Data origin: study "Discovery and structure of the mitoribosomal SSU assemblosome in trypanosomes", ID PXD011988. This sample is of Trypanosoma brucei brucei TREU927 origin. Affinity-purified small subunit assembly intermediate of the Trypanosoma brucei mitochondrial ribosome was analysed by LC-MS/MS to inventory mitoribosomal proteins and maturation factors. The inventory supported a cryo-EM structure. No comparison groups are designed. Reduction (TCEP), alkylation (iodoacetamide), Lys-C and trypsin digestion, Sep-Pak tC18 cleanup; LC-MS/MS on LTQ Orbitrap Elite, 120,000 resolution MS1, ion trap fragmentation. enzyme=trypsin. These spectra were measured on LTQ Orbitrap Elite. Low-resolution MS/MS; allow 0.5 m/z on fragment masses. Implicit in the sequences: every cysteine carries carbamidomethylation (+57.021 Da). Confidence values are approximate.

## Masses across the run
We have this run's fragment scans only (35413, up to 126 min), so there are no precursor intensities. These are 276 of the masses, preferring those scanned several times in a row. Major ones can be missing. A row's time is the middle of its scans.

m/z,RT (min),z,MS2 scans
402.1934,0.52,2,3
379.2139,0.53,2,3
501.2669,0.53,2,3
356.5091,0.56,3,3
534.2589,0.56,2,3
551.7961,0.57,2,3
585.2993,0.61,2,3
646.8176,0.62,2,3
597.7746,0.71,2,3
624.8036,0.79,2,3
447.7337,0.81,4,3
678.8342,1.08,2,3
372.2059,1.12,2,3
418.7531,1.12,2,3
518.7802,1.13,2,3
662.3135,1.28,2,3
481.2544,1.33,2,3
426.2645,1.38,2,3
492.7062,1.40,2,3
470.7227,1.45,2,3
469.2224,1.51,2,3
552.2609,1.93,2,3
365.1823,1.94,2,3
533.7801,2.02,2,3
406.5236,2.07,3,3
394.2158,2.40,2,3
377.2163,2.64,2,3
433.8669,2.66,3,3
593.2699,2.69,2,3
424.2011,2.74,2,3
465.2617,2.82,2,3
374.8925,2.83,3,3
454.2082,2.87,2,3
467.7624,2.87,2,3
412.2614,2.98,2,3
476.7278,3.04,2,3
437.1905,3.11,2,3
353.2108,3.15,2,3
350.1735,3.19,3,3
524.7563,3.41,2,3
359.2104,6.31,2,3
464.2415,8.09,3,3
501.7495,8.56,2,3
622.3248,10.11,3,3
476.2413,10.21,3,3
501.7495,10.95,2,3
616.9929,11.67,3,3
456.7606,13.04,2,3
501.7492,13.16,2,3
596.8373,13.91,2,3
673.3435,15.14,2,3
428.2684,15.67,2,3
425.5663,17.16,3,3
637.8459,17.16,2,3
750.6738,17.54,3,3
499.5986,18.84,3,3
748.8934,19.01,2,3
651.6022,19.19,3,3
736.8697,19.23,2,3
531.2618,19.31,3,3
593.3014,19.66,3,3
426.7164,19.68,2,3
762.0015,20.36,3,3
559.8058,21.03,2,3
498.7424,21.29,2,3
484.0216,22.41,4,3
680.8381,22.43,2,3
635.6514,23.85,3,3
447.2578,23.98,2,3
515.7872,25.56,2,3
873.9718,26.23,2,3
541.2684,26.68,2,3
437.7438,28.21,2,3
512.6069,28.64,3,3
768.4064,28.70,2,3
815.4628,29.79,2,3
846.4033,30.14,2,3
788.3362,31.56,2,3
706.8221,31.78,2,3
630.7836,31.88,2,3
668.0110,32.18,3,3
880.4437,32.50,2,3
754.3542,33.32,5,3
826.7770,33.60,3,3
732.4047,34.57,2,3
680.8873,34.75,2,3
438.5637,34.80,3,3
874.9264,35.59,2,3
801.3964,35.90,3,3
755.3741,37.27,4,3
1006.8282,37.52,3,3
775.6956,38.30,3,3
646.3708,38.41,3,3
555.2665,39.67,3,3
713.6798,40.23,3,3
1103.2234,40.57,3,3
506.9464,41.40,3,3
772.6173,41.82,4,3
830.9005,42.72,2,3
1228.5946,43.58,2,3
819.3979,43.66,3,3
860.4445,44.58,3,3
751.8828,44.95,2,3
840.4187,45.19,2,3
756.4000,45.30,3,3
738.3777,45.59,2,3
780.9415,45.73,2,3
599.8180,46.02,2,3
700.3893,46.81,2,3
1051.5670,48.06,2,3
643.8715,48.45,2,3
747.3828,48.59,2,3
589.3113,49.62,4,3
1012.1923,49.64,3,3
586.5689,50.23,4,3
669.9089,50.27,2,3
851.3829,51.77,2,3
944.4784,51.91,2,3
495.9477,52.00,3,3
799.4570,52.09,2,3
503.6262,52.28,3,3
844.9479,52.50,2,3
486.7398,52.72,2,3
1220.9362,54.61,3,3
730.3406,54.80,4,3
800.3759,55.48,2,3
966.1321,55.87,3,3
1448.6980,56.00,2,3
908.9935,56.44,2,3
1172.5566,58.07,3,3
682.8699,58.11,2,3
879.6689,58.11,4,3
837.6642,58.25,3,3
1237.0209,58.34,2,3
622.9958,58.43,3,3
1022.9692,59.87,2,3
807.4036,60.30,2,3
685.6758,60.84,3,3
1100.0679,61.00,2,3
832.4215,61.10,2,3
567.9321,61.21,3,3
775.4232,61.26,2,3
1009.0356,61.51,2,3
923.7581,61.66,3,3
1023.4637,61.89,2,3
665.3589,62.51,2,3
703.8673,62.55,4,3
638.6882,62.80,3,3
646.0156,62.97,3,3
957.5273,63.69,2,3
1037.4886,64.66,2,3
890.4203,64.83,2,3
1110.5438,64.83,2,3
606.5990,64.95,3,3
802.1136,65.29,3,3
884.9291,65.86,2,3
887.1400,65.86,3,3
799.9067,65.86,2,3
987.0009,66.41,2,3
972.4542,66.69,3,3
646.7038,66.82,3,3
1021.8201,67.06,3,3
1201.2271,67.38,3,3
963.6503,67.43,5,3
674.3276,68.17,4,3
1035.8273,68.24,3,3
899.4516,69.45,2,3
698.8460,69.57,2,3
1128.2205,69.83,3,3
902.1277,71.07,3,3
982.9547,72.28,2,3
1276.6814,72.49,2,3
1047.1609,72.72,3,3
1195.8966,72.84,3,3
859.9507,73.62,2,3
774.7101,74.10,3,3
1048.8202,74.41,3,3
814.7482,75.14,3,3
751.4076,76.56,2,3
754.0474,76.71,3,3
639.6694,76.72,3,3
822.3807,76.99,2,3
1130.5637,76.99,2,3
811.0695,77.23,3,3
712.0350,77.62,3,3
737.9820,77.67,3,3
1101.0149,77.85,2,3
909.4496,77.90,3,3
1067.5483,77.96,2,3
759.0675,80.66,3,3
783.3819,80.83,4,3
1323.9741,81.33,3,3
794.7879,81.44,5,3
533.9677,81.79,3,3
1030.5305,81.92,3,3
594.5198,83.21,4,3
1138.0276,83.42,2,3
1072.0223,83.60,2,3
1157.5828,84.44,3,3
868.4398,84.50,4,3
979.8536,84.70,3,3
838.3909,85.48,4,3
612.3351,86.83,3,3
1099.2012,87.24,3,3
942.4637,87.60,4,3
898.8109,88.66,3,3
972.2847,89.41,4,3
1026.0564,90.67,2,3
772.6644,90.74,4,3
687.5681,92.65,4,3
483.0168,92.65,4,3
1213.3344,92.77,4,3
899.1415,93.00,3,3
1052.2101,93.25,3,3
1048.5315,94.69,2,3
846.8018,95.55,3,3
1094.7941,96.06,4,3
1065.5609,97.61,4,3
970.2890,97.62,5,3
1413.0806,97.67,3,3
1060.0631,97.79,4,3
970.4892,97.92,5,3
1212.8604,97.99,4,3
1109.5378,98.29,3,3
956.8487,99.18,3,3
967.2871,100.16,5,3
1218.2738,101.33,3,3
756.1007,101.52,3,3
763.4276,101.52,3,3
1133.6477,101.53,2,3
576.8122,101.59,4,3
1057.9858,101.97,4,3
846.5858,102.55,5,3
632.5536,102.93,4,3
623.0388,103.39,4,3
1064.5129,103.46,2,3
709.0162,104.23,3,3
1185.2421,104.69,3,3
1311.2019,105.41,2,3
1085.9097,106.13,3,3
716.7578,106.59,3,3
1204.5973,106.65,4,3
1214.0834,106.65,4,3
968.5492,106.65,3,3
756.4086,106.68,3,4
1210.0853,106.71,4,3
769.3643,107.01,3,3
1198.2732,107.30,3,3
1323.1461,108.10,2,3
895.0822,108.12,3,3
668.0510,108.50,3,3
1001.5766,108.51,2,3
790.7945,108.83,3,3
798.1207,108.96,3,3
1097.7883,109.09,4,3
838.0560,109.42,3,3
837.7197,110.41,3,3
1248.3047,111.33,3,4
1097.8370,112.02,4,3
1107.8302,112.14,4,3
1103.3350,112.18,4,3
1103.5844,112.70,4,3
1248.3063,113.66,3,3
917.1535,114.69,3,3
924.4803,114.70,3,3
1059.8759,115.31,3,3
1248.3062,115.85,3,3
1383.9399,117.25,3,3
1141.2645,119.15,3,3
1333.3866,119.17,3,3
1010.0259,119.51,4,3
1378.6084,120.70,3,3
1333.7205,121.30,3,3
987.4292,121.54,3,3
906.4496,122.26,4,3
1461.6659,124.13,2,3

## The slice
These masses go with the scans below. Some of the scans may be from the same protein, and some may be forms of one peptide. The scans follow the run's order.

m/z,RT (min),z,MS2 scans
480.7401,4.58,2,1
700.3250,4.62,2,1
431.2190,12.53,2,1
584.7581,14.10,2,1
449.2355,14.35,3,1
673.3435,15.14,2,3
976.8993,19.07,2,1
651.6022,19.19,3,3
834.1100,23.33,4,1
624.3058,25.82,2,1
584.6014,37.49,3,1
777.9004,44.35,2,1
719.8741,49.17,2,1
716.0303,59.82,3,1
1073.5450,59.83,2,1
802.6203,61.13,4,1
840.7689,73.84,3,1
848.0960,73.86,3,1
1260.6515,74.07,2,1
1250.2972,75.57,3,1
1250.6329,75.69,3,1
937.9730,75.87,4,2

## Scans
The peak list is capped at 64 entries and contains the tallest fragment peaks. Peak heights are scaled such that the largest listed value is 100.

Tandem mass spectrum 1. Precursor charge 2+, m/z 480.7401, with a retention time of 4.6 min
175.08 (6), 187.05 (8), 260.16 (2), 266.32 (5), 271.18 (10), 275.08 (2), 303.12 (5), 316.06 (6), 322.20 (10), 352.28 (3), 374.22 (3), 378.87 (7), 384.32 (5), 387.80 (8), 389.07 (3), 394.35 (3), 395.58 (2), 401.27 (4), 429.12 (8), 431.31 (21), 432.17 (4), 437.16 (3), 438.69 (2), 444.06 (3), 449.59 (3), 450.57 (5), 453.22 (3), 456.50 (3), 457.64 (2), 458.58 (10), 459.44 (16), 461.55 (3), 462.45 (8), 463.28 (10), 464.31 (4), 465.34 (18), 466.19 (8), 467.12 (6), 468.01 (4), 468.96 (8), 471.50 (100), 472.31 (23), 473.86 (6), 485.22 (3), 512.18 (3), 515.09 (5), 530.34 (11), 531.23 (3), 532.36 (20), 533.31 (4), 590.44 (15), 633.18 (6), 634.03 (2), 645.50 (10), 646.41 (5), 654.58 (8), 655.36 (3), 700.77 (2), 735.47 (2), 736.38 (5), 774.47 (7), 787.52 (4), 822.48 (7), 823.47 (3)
Best candidate: GEELTGAQR
Confidence: secure
From: Chaperone protein DNAJ, putative (TB927.1.1230, Q4GZ96)
Fragment ions: b2 = 187.05, y3 = 374.22, a4 = 401.27, y4 = 431.31, y4 13C = 432.17, precursor-H2O++ = 471.50, b5 = 530.34, b5 13C = 531.23, y5 = 532.36, y5 13C = 533.31, y6 = 645.50, y6 13C = 646.41, y7 = 774.47

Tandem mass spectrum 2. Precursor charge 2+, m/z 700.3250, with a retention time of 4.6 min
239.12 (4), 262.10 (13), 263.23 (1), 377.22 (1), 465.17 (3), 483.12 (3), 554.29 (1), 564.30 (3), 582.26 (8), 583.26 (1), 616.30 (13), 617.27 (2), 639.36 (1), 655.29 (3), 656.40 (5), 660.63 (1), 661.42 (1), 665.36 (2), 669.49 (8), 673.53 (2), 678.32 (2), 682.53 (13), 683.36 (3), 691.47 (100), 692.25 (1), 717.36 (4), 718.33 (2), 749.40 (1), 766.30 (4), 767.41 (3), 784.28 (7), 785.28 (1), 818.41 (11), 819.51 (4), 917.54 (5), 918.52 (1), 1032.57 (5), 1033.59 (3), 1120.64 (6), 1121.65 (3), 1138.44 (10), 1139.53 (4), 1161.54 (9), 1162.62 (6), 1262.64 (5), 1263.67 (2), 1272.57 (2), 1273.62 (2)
Best candidate: HTEDVTTPAADSR
Confidence: secure
From: Uncharacterized protein (Tb11.55.0016, Q386Z1)
Fragment ions: b2 = 239.12, y2 = 262.10, y3 = 377.22, b4-H2O = 465.17, b4 = 483.12, b5-H2O = 564.30, b5 = 582.26, b5 13C = 583.26, y6 = 616.30, y6 13C = 617.27, a6 = 655.29, b6-H2O = 665.36, precursor-H2O++ = 691.47, y7 = 717.36, y7 13C = 718.33, b7-H2O = 766.30, b7 = 784.28, b7 13C = 785.28, y8 = 818.41, y8 13C = 819.51, y9 = 917.54, y9 13C = 918.52, y10 = 1032.57, y10 13C = 1033.59, b11-H2O = 1120.64, b11-H2O 13C = 1121.65, b11 = 1138.44, b11 13C = 1139.53, y11 = 1161.54, y11 13C = 1162.62, y12 = 1262.64, y12 13C = 1263.67

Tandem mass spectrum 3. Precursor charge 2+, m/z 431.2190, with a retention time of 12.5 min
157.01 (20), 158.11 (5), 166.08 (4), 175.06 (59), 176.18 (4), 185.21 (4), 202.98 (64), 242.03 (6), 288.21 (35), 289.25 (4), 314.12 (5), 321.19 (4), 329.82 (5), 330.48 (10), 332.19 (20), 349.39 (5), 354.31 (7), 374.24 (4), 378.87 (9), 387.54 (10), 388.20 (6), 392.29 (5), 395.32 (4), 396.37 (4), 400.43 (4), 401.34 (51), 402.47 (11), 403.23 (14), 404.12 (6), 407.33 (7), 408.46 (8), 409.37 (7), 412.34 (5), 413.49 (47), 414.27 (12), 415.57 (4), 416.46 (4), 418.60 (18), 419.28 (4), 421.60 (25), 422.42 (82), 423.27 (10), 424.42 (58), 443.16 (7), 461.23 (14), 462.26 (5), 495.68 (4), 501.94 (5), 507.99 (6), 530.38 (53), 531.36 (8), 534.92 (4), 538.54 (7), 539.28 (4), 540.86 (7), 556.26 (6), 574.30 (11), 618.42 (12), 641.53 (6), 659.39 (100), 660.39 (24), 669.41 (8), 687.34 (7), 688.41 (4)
Best candidate: SDEELLR
Confidence: secure
From: Uncharacterized protein (Tb11.55.0016, Q386Z1)
Fragment ions: a2 or y1 = 175.06, b2 = 202.98, y2 = 288.21, b3-H2O = 314.12, y5++ = 330.48, b3 = 332.19, y6-H2O++ = 378.87, y3 = 401.34, y3 13C = 402.47, precursor-H2O++ = 422.42, b4-H2O = 443.16, b4 = 461.23, b4 13C = 462.26, y4 = 530.38, y4 13C = 531.36, b5-H2O = 556.26, b5 = 574.30, y5 = 659.39, y5 13C = 660.39, b6-H2O = 669.41, b6 = 687.34

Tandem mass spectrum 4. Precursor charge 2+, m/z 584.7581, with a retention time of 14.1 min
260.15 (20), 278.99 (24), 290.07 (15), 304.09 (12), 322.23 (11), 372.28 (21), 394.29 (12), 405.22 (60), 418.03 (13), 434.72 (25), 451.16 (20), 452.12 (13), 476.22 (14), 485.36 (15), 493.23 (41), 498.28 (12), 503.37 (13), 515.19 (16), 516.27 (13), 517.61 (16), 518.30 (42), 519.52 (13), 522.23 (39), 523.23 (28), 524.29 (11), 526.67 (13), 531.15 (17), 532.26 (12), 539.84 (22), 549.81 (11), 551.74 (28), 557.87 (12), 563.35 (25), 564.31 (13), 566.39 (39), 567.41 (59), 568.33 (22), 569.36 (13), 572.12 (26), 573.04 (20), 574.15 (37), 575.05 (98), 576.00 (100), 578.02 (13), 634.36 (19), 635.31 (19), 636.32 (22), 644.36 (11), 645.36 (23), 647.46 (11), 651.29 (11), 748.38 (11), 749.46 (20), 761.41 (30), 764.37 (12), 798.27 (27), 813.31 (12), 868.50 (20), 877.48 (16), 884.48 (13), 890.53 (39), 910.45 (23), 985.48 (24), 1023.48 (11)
Best candidate: YDENEITER
Confidence: secure
From: Cytochrome c oxidase assembly factor, putative (Tb09.211.0510, Q38EA7)
Fragment ions: b2 = 278.99, y2 = 304.09, y3 = 405.22, y8++ = 503.37, y4 = 518.30, b4 = 522.23, precursor-H2O++ = 576.00, y5 = 647.46, b5 = 651.29, y6 = 761.41, b6 = 764.37, y7 = 890.53

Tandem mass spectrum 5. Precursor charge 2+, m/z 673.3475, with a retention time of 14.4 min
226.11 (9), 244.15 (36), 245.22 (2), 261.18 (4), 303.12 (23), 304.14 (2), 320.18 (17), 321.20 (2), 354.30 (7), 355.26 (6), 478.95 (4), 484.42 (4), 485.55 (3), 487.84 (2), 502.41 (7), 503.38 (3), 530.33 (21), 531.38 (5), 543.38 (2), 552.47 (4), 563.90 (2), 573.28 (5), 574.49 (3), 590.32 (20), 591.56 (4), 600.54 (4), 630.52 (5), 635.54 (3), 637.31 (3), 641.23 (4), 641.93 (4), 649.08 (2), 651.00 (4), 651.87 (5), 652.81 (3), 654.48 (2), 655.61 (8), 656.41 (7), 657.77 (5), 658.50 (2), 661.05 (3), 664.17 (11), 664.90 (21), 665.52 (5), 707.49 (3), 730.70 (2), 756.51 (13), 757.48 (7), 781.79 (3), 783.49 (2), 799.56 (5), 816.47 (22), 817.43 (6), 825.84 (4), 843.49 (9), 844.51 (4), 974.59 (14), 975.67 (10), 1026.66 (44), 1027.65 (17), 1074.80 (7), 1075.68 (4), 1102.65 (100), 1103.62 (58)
Best candidate: YRPIPESMQPK
Confidence: secure
From: Uncharacterized protein (Tb11.55.0016, Q386Z1)
Fragment ions: y2-H2O = 226.11, y2 = 244.15, b2-NH3 = 303.12, b2 = 320.18, y3-H2O = 354.30, a4 = 502.41, b4 = 530.33, b4 13C = 531.38, y5-NH3 = 573.28, y5 = 590.32, precursor-H2O++ = 664.17, b6 = 756.51, b6 13C = 757.48, y7 = 816.47, y7 13C = 817.43, b7 = 843.49, b7 13C = 844.51, b8 = 974.59, b8 13C = 975.67, y9 = 1026.66, y9 13C = 1027.65, b9 = 1102.65, b9 13C = 1103.62

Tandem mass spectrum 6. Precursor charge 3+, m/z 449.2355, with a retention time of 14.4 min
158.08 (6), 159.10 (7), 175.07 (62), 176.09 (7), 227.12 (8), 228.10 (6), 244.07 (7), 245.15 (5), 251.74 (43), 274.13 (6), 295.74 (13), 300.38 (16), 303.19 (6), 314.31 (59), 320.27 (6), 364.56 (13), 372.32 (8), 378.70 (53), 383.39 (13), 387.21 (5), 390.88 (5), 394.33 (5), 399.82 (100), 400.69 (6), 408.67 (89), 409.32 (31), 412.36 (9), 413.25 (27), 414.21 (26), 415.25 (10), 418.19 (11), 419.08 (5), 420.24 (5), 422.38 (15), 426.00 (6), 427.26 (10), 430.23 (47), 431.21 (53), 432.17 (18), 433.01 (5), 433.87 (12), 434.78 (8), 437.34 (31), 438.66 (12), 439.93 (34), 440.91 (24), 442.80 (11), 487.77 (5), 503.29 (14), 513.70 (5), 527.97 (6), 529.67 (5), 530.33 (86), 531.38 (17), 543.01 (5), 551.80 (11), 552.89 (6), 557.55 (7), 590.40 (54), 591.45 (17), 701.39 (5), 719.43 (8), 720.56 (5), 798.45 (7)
The same neutral mass as scan 5, in a different charge state and at about the same time. Shared peaks include scan 5's b2, b4, y2 and y5.
Best candidate: YRPIPESMQPK
Confidence: secure
From: Uncharacterized protein (Tb11.55.0016, Q386Z1)
Fragment ions: y2-NH3 = 227.12, y2 = 244.07, y5++ = 295.74, b2-NH3 = 303.19, b5++ = 314.31, b2 = 320.27, y3 = 372.32, b6++ = 378.70, y7++ = 408.67, b7-H2O++ = 413.25, b7++ = 422.38, b8++ = 487.77, y4 = 503.29, y9++ = 513.70, b4 = 530.33, b4 13C = 531.38, b9++ = 551.80, y5 = 590.40, y5 13C = 591.45, y6 = 719.43

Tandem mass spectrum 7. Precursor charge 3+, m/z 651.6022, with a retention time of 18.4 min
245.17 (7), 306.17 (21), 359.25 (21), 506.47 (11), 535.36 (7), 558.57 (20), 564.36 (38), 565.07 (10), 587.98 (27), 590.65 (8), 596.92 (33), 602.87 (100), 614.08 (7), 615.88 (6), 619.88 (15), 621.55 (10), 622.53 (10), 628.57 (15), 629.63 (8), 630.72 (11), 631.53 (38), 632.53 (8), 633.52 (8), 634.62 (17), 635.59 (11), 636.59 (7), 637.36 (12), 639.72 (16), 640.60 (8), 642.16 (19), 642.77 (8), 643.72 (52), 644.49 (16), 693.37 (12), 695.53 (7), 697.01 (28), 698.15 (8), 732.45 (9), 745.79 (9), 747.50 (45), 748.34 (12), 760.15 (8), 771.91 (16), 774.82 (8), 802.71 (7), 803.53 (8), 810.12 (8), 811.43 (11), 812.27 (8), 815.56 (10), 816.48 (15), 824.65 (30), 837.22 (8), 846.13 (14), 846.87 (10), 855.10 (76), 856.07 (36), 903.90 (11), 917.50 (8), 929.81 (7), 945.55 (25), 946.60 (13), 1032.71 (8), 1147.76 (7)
Best candidate: FPSQTMSPCSHEEEMR
Confidence: secure
From: Uncharacterized protein (Tb11.55.0016, Q386Z1)
Fragment ions: b2 = 245.17, y2 = 306.17, y4 = 564.36, y9++ = 587.98, y15+++ = 602.87, b11++ = 630.72, y10++ = 631.53, y5 = 693.37, b12++ = 695.53, y11++ = 697.01, y12++ = 747.50, b13++ = 760.15, y13++ = 811.43, b14-H2O++ = 815.56, b14++ = 824.65, y14++ = 855.10, y7 = 917.50

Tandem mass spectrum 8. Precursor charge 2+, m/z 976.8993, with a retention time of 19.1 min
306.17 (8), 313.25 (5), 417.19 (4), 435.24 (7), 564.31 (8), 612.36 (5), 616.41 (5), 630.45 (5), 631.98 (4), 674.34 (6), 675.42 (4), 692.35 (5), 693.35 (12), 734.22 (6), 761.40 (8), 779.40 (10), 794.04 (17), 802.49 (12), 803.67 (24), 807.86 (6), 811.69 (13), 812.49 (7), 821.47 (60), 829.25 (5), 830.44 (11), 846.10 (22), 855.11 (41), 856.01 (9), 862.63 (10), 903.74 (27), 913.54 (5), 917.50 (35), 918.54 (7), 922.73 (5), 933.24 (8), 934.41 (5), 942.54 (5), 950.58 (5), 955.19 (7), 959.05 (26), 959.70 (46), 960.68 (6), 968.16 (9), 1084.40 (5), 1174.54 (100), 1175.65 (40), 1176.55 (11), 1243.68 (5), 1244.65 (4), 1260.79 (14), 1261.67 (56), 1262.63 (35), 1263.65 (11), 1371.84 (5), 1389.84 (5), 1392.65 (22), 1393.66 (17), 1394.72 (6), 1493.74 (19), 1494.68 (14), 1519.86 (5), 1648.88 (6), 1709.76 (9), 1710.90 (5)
Same neutral mass as scan 7, at another charge. Shared peaks include that scan's y2, y4, y5, y7, y13++ and y14++.
Best candidate: FPSQTMSPCSHEEEMR
Confidence: secure
From: Uncharacterized protein (Tb11.55.0016, Q386Z1)
Fragment ions: y2 = 306.17, y3 = 435.24, y4 = 564.31, b6-H2O = 674.34, b6 = 692.35, y5 = 693.35, b7-H2O = 761.40, b7 = 779.40, y13-H2O++ = 802.49, y13++ = 811.69, y6 = 830.44, y14-H2O++ = 846.10, y14++ = 855.11, y15++ = 903.74, y7 = 917.50, y7 13C = 918.54, precursor-H2O++ = 968.16, y9 = 1174.54, y9 13C = 1175.65, b11 = 1260.79, y10 = 1261.67, y10 13C = 1262.63, b12 = 1389.84, y11 = 1392.65, y11 13C = 1393.66, y12 = 1493.74, y12 13C = 1494.68

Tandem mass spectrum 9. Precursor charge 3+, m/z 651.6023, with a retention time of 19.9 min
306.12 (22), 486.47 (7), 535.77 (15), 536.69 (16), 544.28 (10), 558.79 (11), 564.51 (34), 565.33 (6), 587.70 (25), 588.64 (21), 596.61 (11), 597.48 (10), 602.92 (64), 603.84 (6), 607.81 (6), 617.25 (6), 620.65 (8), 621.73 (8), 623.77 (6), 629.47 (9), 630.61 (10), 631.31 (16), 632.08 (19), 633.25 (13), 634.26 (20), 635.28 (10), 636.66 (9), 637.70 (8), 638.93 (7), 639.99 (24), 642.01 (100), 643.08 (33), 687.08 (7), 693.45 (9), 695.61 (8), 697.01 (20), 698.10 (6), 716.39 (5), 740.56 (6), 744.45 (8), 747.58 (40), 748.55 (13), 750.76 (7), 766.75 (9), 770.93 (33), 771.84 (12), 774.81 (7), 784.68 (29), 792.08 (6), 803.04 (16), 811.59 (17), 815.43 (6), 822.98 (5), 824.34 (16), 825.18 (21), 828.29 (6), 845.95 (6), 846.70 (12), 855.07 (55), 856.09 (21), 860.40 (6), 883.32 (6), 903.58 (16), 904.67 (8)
The same precursor as scan 7. The peaks in common include that scan's y2, y5, y9++, y11++, y12++, y13++, y14++ and y15+++.
Best candidate: FPSQTMSPCSHEEEMR
Confidence: secure
From: Uncharacterized protein (Tb11.55.0016, Q386Z1)
Fragment ions: y2 = 306.12, b5-NH3 = 544.28, y4 or y14-H2O+++ = 564.51, y9++ = 587.70, y15+++ = 602.92, y5 = 693.45, y11++ = 697.01, y12++ = 747.58, y13++ = 811.59, b14++ = 824.34, y14++ = 855.07, y15++ = 903.58

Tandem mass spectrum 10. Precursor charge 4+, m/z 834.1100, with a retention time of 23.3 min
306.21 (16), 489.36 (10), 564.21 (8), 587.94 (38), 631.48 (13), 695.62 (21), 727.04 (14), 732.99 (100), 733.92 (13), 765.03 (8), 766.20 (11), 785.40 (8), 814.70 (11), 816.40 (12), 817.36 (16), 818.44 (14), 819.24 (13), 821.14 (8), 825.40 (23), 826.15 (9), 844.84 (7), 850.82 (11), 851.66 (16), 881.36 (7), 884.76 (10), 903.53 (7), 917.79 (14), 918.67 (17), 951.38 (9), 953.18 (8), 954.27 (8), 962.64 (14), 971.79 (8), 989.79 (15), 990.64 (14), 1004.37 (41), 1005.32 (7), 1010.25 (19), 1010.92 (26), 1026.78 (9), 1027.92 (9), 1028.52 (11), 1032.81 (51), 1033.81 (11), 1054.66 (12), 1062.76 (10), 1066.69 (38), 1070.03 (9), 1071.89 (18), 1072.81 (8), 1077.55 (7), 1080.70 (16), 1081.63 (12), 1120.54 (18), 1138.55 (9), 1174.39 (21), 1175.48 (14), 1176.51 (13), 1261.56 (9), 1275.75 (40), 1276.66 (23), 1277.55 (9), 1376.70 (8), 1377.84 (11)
Compared with scan 9, the neutral mass is about 1380.63 Da heavier. The peaks in common include that scan's y2, y9++ and y15++.
Best candidate: HTEDVTTPAADSRFPSQTMSPCSHEEEMR
Confidence: secure
From: Uncharacterized protein (Tb11.55.0016, Q386Z1)
Fragment ions: y2 = 306.21, y4 = 564.21, y9++ = 587.94, y10++ = 631.48, y18+++ = 732.99, b14++ = 765.03, y22-H2O+++ = 844.84, b8 = 881.36, y23+++ = 884.76, y15++ = 903.53, y25+++ = 951.38, b18-H2O++ = 962.64, b18++ = 971.79, y26+++ = 989.79, b27+++ = 1010.25, y27+++ = 1032.81, y8 = 1077.55, b20++ = 1080.70, b11 = 1138.55, y9 = 1174.39, y9 13C = 1175.48, y10 = 1261.56, y22++ = 1275.75

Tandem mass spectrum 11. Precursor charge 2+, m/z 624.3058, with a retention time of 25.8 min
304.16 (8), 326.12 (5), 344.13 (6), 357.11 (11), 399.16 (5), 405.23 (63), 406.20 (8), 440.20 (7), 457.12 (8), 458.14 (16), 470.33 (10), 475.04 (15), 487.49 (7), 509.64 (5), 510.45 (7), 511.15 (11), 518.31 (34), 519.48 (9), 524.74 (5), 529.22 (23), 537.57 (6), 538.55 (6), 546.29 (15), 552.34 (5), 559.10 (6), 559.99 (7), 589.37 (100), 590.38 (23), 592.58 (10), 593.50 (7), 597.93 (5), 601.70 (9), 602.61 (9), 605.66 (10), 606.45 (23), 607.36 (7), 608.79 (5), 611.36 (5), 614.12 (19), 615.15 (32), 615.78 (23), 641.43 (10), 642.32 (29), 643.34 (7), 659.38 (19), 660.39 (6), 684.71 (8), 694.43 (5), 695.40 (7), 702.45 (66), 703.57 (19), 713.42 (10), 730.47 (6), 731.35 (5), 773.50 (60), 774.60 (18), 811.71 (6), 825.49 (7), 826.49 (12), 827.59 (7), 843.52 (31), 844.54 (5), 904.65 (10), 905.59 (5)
Best candidate: GDGNMAIAITER
Confidence: secure
From: Uncharacterized protein (Tb11.55.0016, Q386Z1)
Fragment ions: y2 = 304.16, b4-H2O = 326.12, b4 = 344.13, y3 = 405.23, y3 13C = 406.20, b5-H2O = 457.12, b5-NH3 = 458.14, y4 = 518.31, y4 13C = 519.48, b6-NH3 = 529.22, b6 = 546.29, y5 = 589.37, y5 13C = 590.38, precursor-H2O++ = 615.15, b7-NH3 = 642.32, b7-NH3 13C = 643.34, b7 = 659.38, b7 13C = 660.39, y6 = 702.45, y6 13C = 703.57, b8-NH3 = 713.42, b8 = 730.47, y7 = 773.50, y7 13C = 774.60, b9-H2O = 825.49, b9-NH3 = 826.49, b9-NH3 13C = 827.59, b9 = 843.52, b9 13C = 844.54, y8 = 904.65, y8 13C = 905.59

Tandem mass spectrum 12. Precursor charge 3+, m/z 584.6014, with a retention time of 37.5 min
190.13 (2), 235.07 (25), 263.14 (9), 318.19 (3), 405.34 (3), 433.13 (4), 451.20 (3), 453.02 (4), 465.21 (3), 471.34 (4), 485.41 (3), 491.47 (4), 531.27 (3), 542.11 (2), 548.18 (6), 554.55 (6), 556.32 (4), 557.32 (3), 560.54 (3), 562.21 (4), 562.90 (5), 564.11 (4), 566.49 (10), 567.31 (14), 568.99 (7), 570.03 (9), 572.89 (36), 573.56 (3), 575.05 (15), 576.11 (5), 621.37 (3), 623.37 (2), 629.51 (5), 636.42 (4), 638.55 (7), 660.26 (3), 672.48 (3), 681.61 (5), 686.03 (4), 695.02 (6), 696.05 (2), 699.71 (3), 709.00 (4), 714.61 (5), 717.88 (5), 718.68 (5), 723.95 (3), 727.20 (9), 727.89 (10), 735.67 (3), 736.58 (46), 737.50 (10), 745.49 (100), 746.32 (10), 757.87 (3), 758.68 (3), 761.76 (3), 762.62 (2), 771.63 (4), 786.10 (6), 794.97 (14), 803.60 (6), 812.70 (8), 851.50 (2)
Best candidate: no peptide assigned

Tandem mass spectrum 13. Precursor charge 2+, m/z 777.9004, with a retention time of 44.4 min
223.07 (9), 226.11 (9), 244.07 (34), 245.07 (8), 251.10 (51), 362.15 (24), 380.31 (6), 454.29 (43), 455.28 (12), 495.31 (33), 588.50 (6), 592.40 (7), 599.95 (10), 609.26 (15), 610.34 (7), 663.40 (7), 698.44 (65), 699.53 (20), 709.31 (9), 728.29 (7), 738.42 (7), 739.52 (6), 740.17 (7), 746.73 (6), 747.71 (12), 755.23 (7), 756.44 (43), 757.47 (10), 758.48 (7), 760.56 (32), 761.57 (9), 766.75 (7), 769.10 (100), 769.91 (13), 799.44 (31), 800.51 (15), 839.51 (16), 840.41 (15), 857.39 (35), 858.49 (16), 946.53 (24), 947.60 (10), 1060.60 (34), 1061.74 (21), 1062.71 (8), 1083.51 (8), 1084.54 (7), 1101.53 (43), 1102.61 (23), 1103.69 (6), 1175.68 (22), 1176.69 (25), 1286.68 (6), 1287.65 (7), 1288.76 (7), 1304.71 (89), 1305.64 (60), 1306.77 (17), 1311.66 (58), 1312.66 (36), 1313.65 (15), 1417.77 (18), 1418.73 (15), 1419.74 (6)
Best candidate: HLEDNFTPFPLPK
Confidence: secure
From: Uncharacterized protein (Tb11.55.0016, Q386Z1)
Fragment ions: a2 = 223.07, y2-H2O = 226.11, y2 = 244.07, b2 = 251.10, b3-H2O = 362.15, b3 = 380.31, y4 = 454.29, y4 13C = 455.28, b4 = 495.31, y10++ = 588.50, b5-NH3 = 592.40, b10++ = 599.95, b5 = 609.26, b5 13C = 610.34, y6 = 698.44, y6 13C = 699.53, y12++ = 709.31, a6 = 728.29, b6-H2O = 738.42, b6 = 756.44, b6 13C = 757.47, precursor-H2O++ = 769.10, y7 = 799.44, y7 13C = 800.51, b7 = 857.39, b7 13C = 858.49, y8 = 946.53, y8 13C = 947.60, y9 = 1060.60, y9 13C = 1061.74, b9-H2O = 1083.51, b9 = 1101.53, b9 13C = 1102.61, y10 = 1175.68, y11-H2O = 1286.68, y11-NH3 = 1287.65, y11-NH3 13C = 1288.76, y11 = 1304.71, y11 13C = 1305.64, b11 = 1311.66, b11 13C = 1312.66, y12 = 1417.77, y12 13C = 1418.73

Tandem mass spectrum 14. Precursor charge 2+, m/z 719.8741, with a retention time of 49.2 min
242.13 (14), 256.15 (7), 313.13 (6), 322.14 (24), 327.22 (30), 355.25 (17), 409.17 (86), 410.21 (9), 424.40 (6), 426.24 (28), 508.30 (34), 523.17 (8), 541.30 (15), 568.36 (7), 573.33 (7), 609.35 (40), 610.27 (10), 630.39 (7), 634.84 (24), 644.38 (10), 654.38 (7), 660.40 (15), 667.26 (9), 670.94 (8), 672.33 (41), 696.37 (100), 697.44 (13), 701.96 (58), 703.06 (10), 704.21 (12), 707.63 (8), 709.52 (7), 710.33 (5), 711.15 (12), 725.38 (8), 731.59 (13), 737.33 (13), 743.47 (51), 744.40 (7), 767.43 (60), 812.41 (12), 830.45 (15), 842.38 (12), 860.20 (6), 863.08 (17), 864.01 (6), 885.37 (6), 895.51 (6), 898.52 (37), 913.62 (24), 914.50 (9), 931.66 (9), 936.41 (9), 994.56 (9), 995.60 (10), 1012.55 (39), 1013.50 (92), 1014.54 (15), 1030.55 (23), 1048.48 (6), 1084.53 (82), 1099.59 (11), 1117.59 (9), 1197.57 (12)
Best candidate: VAALADMASTVSFR
Confidence: secure
From: Uncharacterized protein (Tb11.55.0016, Q386Z1)
Fragment ions: b3 = 242.13, y2 = 322.14, a4 = 327.22, b4 = 355.25, y3 = 409.17, y3 13C = 410.21, b5 = 426.24, y4 = 508.30, b6 = 541.30, y5 = 609.35, y5 13C = 610.27, y12++ = 634.84, a7 = 644.38, b7-H2O = 654.38, b7 = 672.33, y6 = 696.37, y6 13C = 697.44, precursor-H2O++ = 711.15, b8-H2O = 725.38, b8 = 743.47, b8 13C = 744.40, y7 = 767.43, b9-H2O = 812.41, b9 = 830.45, y8 = 898.52, b11-H2O = 1012.55, y9 = 1013.50, y9 13C = 1014.54, b11 = 1030.55, y10 = 1084.53, b12-H2O = 1099.59, b12 = 1117.59, y11 = 1197.57

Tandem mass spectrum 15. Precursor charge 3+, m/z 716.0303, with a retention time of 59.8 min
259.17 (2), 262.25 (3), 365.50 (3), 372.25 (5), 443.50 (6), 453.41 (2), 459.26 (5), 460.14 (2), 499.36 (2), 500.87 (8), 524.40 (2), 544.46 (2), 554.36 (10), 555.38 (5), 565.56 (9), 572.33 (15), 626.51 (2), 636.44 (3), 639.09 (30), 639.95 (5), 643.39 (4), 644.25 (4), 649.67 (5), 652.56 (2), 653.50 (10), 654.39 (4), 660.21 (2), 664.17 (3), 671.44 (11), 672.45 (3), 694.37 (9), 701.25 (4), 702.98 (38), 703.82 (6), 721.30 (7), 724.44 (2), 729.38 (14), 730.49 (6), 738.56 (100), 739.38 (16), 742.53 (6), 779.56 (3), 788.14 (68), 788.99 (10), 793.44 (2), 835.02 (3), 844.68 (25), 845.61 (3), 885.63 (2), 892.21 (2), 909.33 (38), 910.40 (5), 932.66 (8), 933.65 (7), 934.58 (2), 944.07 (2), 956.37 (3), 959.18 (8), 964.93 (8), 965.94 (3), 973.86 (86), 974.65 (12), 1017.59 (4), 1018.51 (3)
Best candidate: SIEELVAQFEDRPQIESR
Confidence: secure
From: Uncharacterized protein (Tb11.55.0016, Q386Z1)
Fragment ions: y2 = 262.25, b4 = 459.26, b4 13C = 460.14, b5-H2O = 554.36, b5-H2O 13C = 555.38, y9++ = 565.56, b5 = 572.33, y10++ = 639.09, b6-H2O = 653.50, b6-H2O 13C = 654.39, b6 = 671.44, b6 13C = 672.45, y11++ = 702.98, b7-H2O = 724.44, y6 = 729.38, y6 13C = 730.49, y12++ = 738.56, b7 = 742.53, y13++ = 788.14, y14++ = 844.68, y7 = 885.63, y15++ = 909.33, y16++ = 973.86, b9 = 1017.59, b9 13C = 1018.51

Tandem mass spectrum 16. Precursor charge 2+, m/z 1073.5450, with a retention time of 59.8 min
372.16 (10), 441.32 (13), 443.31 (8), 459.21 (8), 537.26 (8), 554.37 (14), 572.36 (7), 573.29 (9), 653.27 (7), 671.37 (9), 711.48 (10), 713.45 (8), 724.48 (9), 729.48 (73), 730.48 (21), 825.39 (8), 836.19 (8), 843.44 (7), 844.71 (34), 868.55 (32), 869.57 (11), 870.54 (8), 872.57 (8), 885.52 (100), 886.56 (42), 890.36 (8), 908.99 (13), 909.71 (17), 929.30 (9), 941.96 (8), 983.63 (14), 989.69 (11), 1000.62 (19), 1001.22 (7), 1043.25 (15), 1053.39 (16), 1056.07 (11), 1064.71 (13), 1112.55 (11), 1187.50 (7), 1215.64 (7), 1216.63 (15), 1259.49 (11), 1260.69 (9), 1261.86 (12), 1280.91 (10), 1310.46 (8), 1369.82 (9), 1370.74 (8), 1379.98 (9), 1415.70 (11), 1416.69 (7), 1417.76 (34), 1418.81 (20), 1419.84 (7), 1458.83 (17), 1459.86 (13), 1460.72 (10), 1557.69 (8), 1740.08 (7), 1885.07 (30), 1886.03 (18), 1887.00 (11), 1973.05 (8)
Same neutral mass as scan 15, at another charge and at about the same time. Shared peaks include that scan's b4, b5, b6, y6, y7, y14++ and y15++.
Best candidate: SIEELVAQFEDRPQIESR
Confidence: secure
From: Uncharacterized protein (Tb11.55.0016, Q386Z1)
Fragment ions: b4-H2O = 441.32, b4 = 459.21, b5-H2O = 554.37, b5 = 572.36, b6 = 671.37, y6-H2O = 711.48, b7-H2O = 724.48, y6 = 729.48, y6 13C = 730.48, y14++ = 844.71, y7-NH3 = 868.55, y7-NH3 13C = 869.57, b8 = 870.54, y7 = 885.52, y7 13C = 886.56, y15++ = 908.99, y8-NH3 = 983.63, y8 = 1000.62, precursor-H2O++ = 1064.71, y9-NH3 = 1112.55, b12 = 1417.76, b12 13C = 1418.81, y12-NH3 = 1458.83, y12-NH3 13C = 1459.86, b16 = 1885.07, b16 13C = 1886.03

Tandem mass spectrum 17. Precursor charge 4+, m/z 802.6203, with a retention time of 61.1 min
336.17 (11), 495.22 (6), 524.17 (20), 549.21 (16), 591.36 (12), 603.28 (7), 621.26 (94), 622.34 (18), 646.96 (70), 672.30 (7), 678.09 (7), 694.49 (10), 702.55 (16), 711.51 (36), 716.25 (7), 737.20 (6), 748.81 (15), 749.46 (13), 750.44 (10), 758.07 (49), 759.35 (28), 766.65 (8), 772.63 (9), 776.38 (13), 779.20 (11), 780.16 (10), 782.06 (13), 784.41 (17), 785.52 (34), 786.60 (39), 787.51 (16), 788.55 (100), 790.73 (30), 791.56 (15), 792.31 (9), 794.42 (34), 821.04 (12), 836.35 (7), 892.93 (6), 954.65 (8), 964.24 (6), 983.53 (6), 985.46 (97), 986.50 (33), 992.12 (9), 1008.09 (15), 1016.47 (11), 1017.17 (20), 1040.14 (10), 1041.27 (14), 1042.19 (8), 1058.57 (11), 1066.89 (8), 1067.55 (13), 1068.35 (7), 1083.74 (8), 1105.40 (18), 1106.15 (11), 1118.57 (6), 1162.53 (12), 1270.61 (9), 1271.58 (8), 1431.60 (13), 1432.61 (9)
Best candidate: unknown

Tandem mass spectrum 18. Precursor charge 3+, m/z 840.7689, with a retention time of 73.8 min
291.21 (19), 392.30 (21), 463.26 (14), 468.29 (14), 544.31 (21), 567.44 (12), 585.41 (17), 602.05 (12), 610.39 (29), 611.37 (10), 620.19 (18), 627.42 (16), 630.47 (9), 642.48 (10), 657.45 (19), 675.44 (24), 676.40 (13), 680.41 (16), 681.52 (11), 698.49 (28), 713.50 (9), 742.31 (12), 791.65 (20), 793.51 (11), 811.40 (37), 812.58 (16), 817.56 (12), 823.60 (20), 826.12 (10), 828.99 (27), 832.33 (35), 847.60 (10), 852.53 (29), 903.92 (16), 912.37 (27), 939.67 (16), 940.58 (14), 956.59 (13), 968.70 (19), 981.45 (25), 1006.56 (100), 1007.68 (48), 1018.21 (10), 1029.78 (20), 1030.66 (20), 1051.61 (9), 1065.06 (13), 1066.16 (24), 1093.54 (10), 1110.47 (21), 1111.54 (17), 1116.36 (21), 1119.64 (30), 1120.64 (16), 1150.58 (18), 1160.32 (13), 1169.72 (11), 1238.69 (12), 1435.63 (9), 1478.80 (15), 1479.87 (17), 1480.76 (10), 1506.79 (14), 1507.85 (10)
Best candidate: LAATEVLLQETLQEENQFATSGK
Confidence: secure
From: Uncharacterized protein (Tb11.55.0016, Q386Z1)
Fragment ions: y3 = 291.21, y4 = 392.30, y5 = 463.26, b5-H2O = 468.29, b6-H2O = 567.44, b6 = 585.41, y6 = 610.39, y6 13C = 611.37, b7-H2O = 680.41, b7 = 698.49, y14++ = 791.65, b8-H2O = 793.51, b8 = 811.40, b8 13C = 812.58, b15-H2O++ = 826.12, y8 = 852.53, b9 = 939.67, y17++ = 968.70, y9 = 981.45, y18++ = 1018.21, b18++ = 1029.78, b10-NH3 = 1051.61, b19++ = 1065.06, y10-NH3 = 1093.54, y10 = 1110.47, y10 13C = 1111.54, b11 = 1169.72, y11 = 1238.69

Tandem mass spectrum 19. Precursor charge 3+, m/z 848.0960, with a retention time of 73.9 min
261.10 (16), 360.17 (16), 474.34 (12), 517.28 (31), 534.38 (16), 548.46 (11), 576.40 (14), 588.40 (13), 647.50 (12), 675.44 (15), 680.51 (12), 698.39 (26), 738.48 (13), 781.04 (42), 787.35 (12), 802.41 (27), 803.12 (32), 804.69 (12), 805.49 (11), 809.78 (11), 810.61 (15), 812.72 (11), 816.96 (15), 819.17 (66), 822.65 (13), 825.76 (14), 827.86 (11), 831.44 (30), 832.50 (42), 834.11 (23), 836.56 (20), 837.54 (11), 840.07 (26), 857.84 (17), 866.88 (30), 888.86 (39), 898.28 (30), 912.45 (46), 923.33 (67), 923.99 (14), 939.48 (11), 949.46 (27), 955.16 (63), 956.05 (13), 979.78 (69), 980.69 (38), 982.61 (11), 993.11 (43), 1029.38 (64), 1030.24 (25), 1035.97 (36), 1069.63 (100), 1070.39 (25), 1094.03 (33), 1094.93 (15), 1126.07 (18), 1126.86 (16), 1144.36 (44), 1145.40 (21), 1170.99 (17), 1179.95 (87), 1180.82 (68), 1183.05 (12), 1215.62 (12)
Best candidate: LAATEVLLQETLQEENQFATSGK with a sodium ion in place of a proton (+21.982 Da) (unlocalised)
Confidence: uncertain
From: Uncharacterized protein (Tb11.55.0016, Q386Z1), if the peptide is right
Fragment ions: b11-H2O++ = 576.40, b7 = 698.39, y7 = 738.48, y14++ = 802.41, y15++ = 866.88, y16++ = 923.33, b9 = 939.48, y17++ = 979.78, y18++ = 1029.38, y19++ = 1094.03, y20++ = 1144.36, y21++ = 1179.95

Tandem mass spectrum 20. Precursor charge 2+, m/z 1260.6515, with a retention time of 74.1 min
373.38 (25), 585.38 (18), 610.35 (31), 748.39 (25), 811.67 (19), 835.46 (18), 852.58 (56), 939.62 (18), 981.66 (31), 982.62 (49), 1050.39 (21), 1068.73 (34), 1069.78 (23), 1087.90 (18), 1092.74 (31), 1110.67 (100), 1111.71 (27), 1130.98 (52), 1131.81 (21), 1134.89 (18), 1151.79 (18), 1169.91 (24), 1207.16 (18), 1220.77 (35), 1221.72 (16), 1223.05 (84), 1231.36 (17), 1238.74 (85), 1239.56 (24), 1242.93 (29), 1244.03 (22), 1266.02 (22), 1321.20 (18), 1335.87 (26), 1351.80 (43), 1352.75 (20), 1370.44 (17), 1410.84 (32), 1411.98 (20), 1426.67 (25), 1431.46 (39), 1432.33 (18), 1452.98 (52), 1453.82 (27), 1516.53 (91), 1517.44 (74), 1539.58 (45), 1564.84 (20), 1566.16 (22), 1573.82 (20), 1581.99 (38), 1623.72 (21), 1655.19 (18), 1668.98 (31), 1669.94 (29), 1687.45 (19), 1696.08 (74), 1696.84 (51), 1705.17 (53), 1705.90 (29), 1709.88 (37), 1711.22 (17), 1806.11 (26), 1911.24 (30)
The same neutral mass as scan 18, at another charge and at about the same time. The peaks in common include scan 18's b8, b9, b11, y6, y8, y9, y10 and y11.
Best candidate: LAATEVLLQETLQEENQFATSGK
Confidence: probable
From: Uncharacterized protein (Tb11.55.0016, Q386Z1)
Fragment ions: b6 = 585.38, y6 = 610.35, b8 = 811.67, y8-NH3 = 835.46, y8 = 852.58, b9 = 939.62, y9 = 981.66, b10 = 1068.73, b10 13C = 1069.78, y10 = 1110.67, y10 13C = 1111.71, b11-H2O = 1151.79, b11 = 1169.91, y11 = 1238.74, y11 13C = 1239.56, y12 = 1351.80, y12 13C = 1352.75, b13 = 1410.84, b13 13C = 1411.98, y13 = 1452.98, y13 13C = 1453.82, y14-NH3 = 1564.84, y14 = 1581.99, b15 = 1668.98, b15 13C = 1669.94, y15 = 1709.88, y16-NH3 = 1806.11, b17 = 1911.24

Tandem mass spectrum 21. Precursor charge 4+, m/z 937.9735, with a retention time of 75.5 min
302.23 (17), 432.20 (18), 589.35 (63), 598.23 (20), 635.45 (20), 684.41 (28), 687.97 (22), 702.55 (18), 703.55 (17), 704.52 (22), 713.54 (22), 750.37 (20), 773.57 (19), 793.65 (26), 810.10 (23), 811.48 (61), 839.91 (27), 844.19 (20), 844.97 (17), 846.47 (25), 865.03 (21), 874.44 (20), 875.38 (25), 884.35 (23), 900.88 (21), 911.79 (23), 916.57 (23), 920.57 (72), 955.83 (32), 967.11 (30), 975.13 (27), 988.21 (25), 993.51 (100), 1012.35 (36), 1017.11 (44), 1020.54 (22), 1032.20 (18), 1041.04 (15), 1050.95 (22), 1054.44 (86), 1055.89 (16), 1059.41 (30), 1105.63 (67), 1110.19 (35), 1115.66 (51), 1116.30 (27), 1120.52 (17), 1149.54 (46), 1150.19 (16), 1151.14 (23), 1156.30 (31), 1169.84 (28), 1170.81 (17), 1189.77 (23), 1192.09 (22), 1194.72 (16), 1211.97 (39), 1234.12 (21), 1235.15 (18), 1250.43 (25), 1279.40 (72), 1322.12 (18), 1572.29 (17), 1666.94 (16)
Against scan 11, the neutral mass is about 2501.27 Da heavier. The peaks in common include scan 11's y5, y6 and y7.
Best candidate: LAATEVLLQETLQEENQFATSGKGDGNMAIAITER
Confidence: probable
From: Uncharacterized protein (Tb11.55.0016, Q386Z1)
Fragment ions: y5 = 589.35, y6-H2O = 684.41, y6 = 702.55, y7 = 773.57, b8 = 811.48, y17++ = 846.47, b17++ = 955.83, y19-H2O++ = 975.13, b18-H2O++ = 1020.54, y20-H2O++ = 1032.20, y20++ = 1041.04, y29+++ or b19-H2O++ = 1055.89, y21++ = 1105.63, b20++ = 1115.66, b21-H2O++ = 1150.19, b11 or y22++ = 1169.84, y23++ = 1234.12

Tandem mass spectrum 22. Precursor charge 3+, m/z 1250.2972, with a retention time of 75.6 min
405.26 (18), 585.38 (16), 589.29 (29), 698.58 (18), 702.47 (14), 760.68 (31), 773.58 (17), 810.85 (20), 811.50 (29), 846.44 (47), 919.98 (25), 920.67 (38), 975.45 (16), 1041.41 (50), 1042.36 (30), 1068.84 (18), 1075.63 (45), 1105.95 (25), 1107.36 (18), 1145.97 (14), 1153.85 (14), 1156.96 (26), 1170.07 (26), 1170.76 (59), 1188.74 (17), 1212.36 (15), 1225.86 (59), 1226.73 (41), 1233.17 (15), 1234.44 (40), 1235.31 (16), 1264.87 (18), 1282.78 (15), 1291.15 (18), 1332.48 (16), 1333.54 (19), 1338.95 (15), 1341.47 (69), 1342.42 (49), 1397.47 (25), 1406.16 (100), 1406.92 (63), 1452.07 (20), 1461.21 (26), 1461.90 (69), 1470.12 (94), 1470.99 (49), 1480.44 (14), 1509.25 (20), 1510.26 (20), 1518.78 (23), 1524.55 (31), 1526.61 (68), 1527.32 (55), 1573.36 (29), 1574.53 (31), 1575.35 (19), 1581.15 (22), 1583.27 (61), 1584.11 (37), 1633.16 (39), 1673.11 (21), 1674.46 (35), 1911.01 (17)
The same neutral mass as scan 21, at another charge and at about the same time. Shared peaks include scan 21's b8, y5, y6, y7, y17++, y20++, y21++ and y23++.
Best candidate: LAATEVLLQETLQEENQFATSGKGDGNMAIAITER
Confidence: secure
From: Uncharacterized protein (Tb11.55.0016, Q386Z1)
Fragment ions: y3 = 405.26, b6 = 585.38, y5 = 589.29, b7 = 698.58, y6 = 702.47, y15++ = 760.68, y7 = 773.58, y16++ = 810.85, b8 = 811.50, y17++ = 846.44, y18++ = 919.98, y20++ = 1041.41, y10 = 1075.63, y21++ = 1105.95, y22++ = 1170.07, y23++ = 1234.44, b12 = 1282.78, y25++ = 1341.47, y26++ = 1406.16, y27++ = 1470.12, b29++ = 1524.55, y28++ = 1526.61, b30++ = 1581.15, y29++ = 1583.27, b32++ = 1673.11, b17 = 1911.01

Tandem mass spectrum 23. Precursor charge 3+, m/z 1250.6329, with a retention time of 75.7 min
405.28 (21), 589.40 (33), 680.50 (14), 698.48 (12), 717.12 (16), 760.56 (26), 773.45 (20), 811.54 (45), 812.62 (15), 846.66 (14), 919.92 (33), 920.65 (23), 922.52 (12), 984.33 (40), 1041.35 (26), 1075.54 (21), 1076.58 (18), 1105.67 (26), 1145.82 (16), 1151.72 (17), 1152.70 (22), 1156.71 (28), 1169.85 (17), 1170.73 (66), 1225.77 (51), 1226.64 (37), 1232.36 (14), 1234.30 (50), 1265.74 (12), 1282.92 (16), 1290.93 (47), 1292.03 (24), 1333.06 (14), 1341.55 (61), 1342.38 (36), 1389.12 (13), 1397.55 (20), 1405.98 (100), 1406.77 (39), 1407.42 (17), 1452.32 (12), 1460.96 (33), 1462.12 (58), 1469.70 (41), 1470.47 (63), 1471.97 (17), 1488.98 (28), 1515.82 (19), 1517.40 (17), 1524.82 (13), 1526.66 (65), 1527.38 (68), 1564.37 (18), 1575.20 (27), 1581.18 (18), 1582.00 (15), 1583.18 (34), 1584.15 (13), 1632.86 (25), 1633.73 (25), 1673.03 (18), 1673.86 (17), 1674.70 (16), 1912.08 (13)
Against scan 22, the neutral mass is about 1.01 Da heavier. Shared peaks include that scan's y18++, y20++, y23++, y25++, y26++, y27++, y28++ and y29++.
Best candidate: LAATEVLLQETLQEEN(+0.98)QFATSGKGDGNMAIAITER
Confidence: favoured
Alternatives: LAATEVLLQETLQEENQ(+0.98)FATSGKGDGNMAIAITER - outside chance; LAATEVLLQETLQEENQFATSGKGDGN(+0.98)MAIAITER - outside chance
From: Uncharacterized protein (Tb11.55.0016, Q386Z1)
Fragment ions under the best match: y3 = 405.28, y5 = 589.40, b7-H2O = 680.50, b7 = 698.48, y14++ = 717.12, y15++ = 760.56, y7 = 773.45, b8 = 811.54, b8 13C = 812.62, y17++ = 846.66, y18++ = 919.92, b9-NH3 = 922.52, y19++ = 984.33, y20++ = 1041.35, y10 = 1075.54, y10 13C = 1076.58, b11-H2O = 1151.72, b11-NH3 = 1152.70, y22++ = 1170.73, y23++ = 1234.30, b12-NH3 = 1265.74, y24++ = 1290.93, y25++ = 1341.55, y26++ = 1405.98, y27++ = 1470.47, b29-H2O++ = 1515.82, b29++ = 1524.82, y28++ = 1526.66, b30++ = 1581.18, y29++ = 1583.18, y30++ = 1632.86, b17 = 1912.08

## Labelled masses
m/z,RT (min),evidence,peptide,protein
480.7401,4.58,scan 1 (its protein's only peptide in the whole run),GEELTGAQR,"Chaperone protein DNAJ, putative (Q4GZ96) (rests on one peptide)"
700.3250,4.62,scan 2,HTEDVTTPAADSR,Uncharacterized protein (Q386Z1)
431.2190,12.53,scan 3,SDEELLR,Uncharacterized protein (Q386Z1)
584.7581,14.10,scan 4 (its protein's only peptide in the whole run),YDENEITER,"Cytochrome c oxidase assembly factor, putative (Q38EA7) (rests on one peptide)"
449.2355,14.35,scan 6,YRPIPESMQPK,Uncharacterized protein (Q386Z1)
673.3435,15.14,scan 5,YRPIPESMQPK,Uncharacterized protein (Q386Z1)
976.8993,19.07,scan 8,FPSQTMSPCSHEEEMR,Uncharacterized protein (Q386Z1)
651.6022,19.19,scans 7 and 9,FPSQTMSPCSHEEEMR,Uncharacterized protein (Q386Z1)
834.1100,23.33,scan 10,HTEDVTTPAADSRFPSQTMSPCSHEEEMR,Uncharacterized protein (Q386Z1)
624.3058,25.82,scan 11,GDGNMAIAITER,Uncharacterized protein (Q386Z1)
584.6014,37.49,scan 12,not assigned,-
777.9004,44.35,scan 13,HLEDNFTPFPLPK,Uncharacterized protein (Q386Z1)
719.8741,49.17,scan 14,VAALADMASTVSFR,Uncharacterized protein (Q386Z1)
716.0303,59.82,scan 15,SIEELVAQFEDRPQIESR,Uncharacterized protein (Q386Z1)
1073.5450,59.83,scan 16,SIEELVAQFEDRPQIESR,Uncharacterized protein (Q386Z1)
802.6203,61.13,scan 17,not assigned,-
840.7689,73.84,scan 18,LAATEVLLQETLQEENQFATSGK,Uncharacterized protein (Q386Z1)
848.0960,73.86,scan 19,LAATEVLLQETLQEENQFATSGK with a sodium ion in place of a proton (+21.982 Da) (unlocalised) (only a guess),"Uncharacterized protein (Q386Z1), if the peptide is right"
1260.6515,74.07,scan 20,LAATEVLLQETLQEENQFATSGK,Uncharacterized protein (Q386Z1)
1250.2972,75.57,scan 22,LAATEVLLQETLQEENQFATSGKGDGNMAIAITER,Uncharacterized protein (Q386Z1)
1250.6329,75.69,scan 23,LAATEVLLQETLQEEN(+0.98)QFATSGKGDGNMAIAITER (uncertain),Uncharacterized protein (Q386Z1)
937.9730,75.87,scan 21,LAATEVLLQETLQEENQFATSGKGDGNMAIAITER,Uncharacterized protein (Q386Z1)

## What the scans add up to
- Scans 2, 3, 5, 6, 7, 8, 9, 10, 11, 13, 14, 15, 16, 18, 20, 21, 22 and 23: 11 peptides of Uncharacterized protein (Tb11.55.0016, Q386Z1). These scans cover residues 28-51, 81-144 and 163-201 of its 831 residues. Scan 19 may belong here too.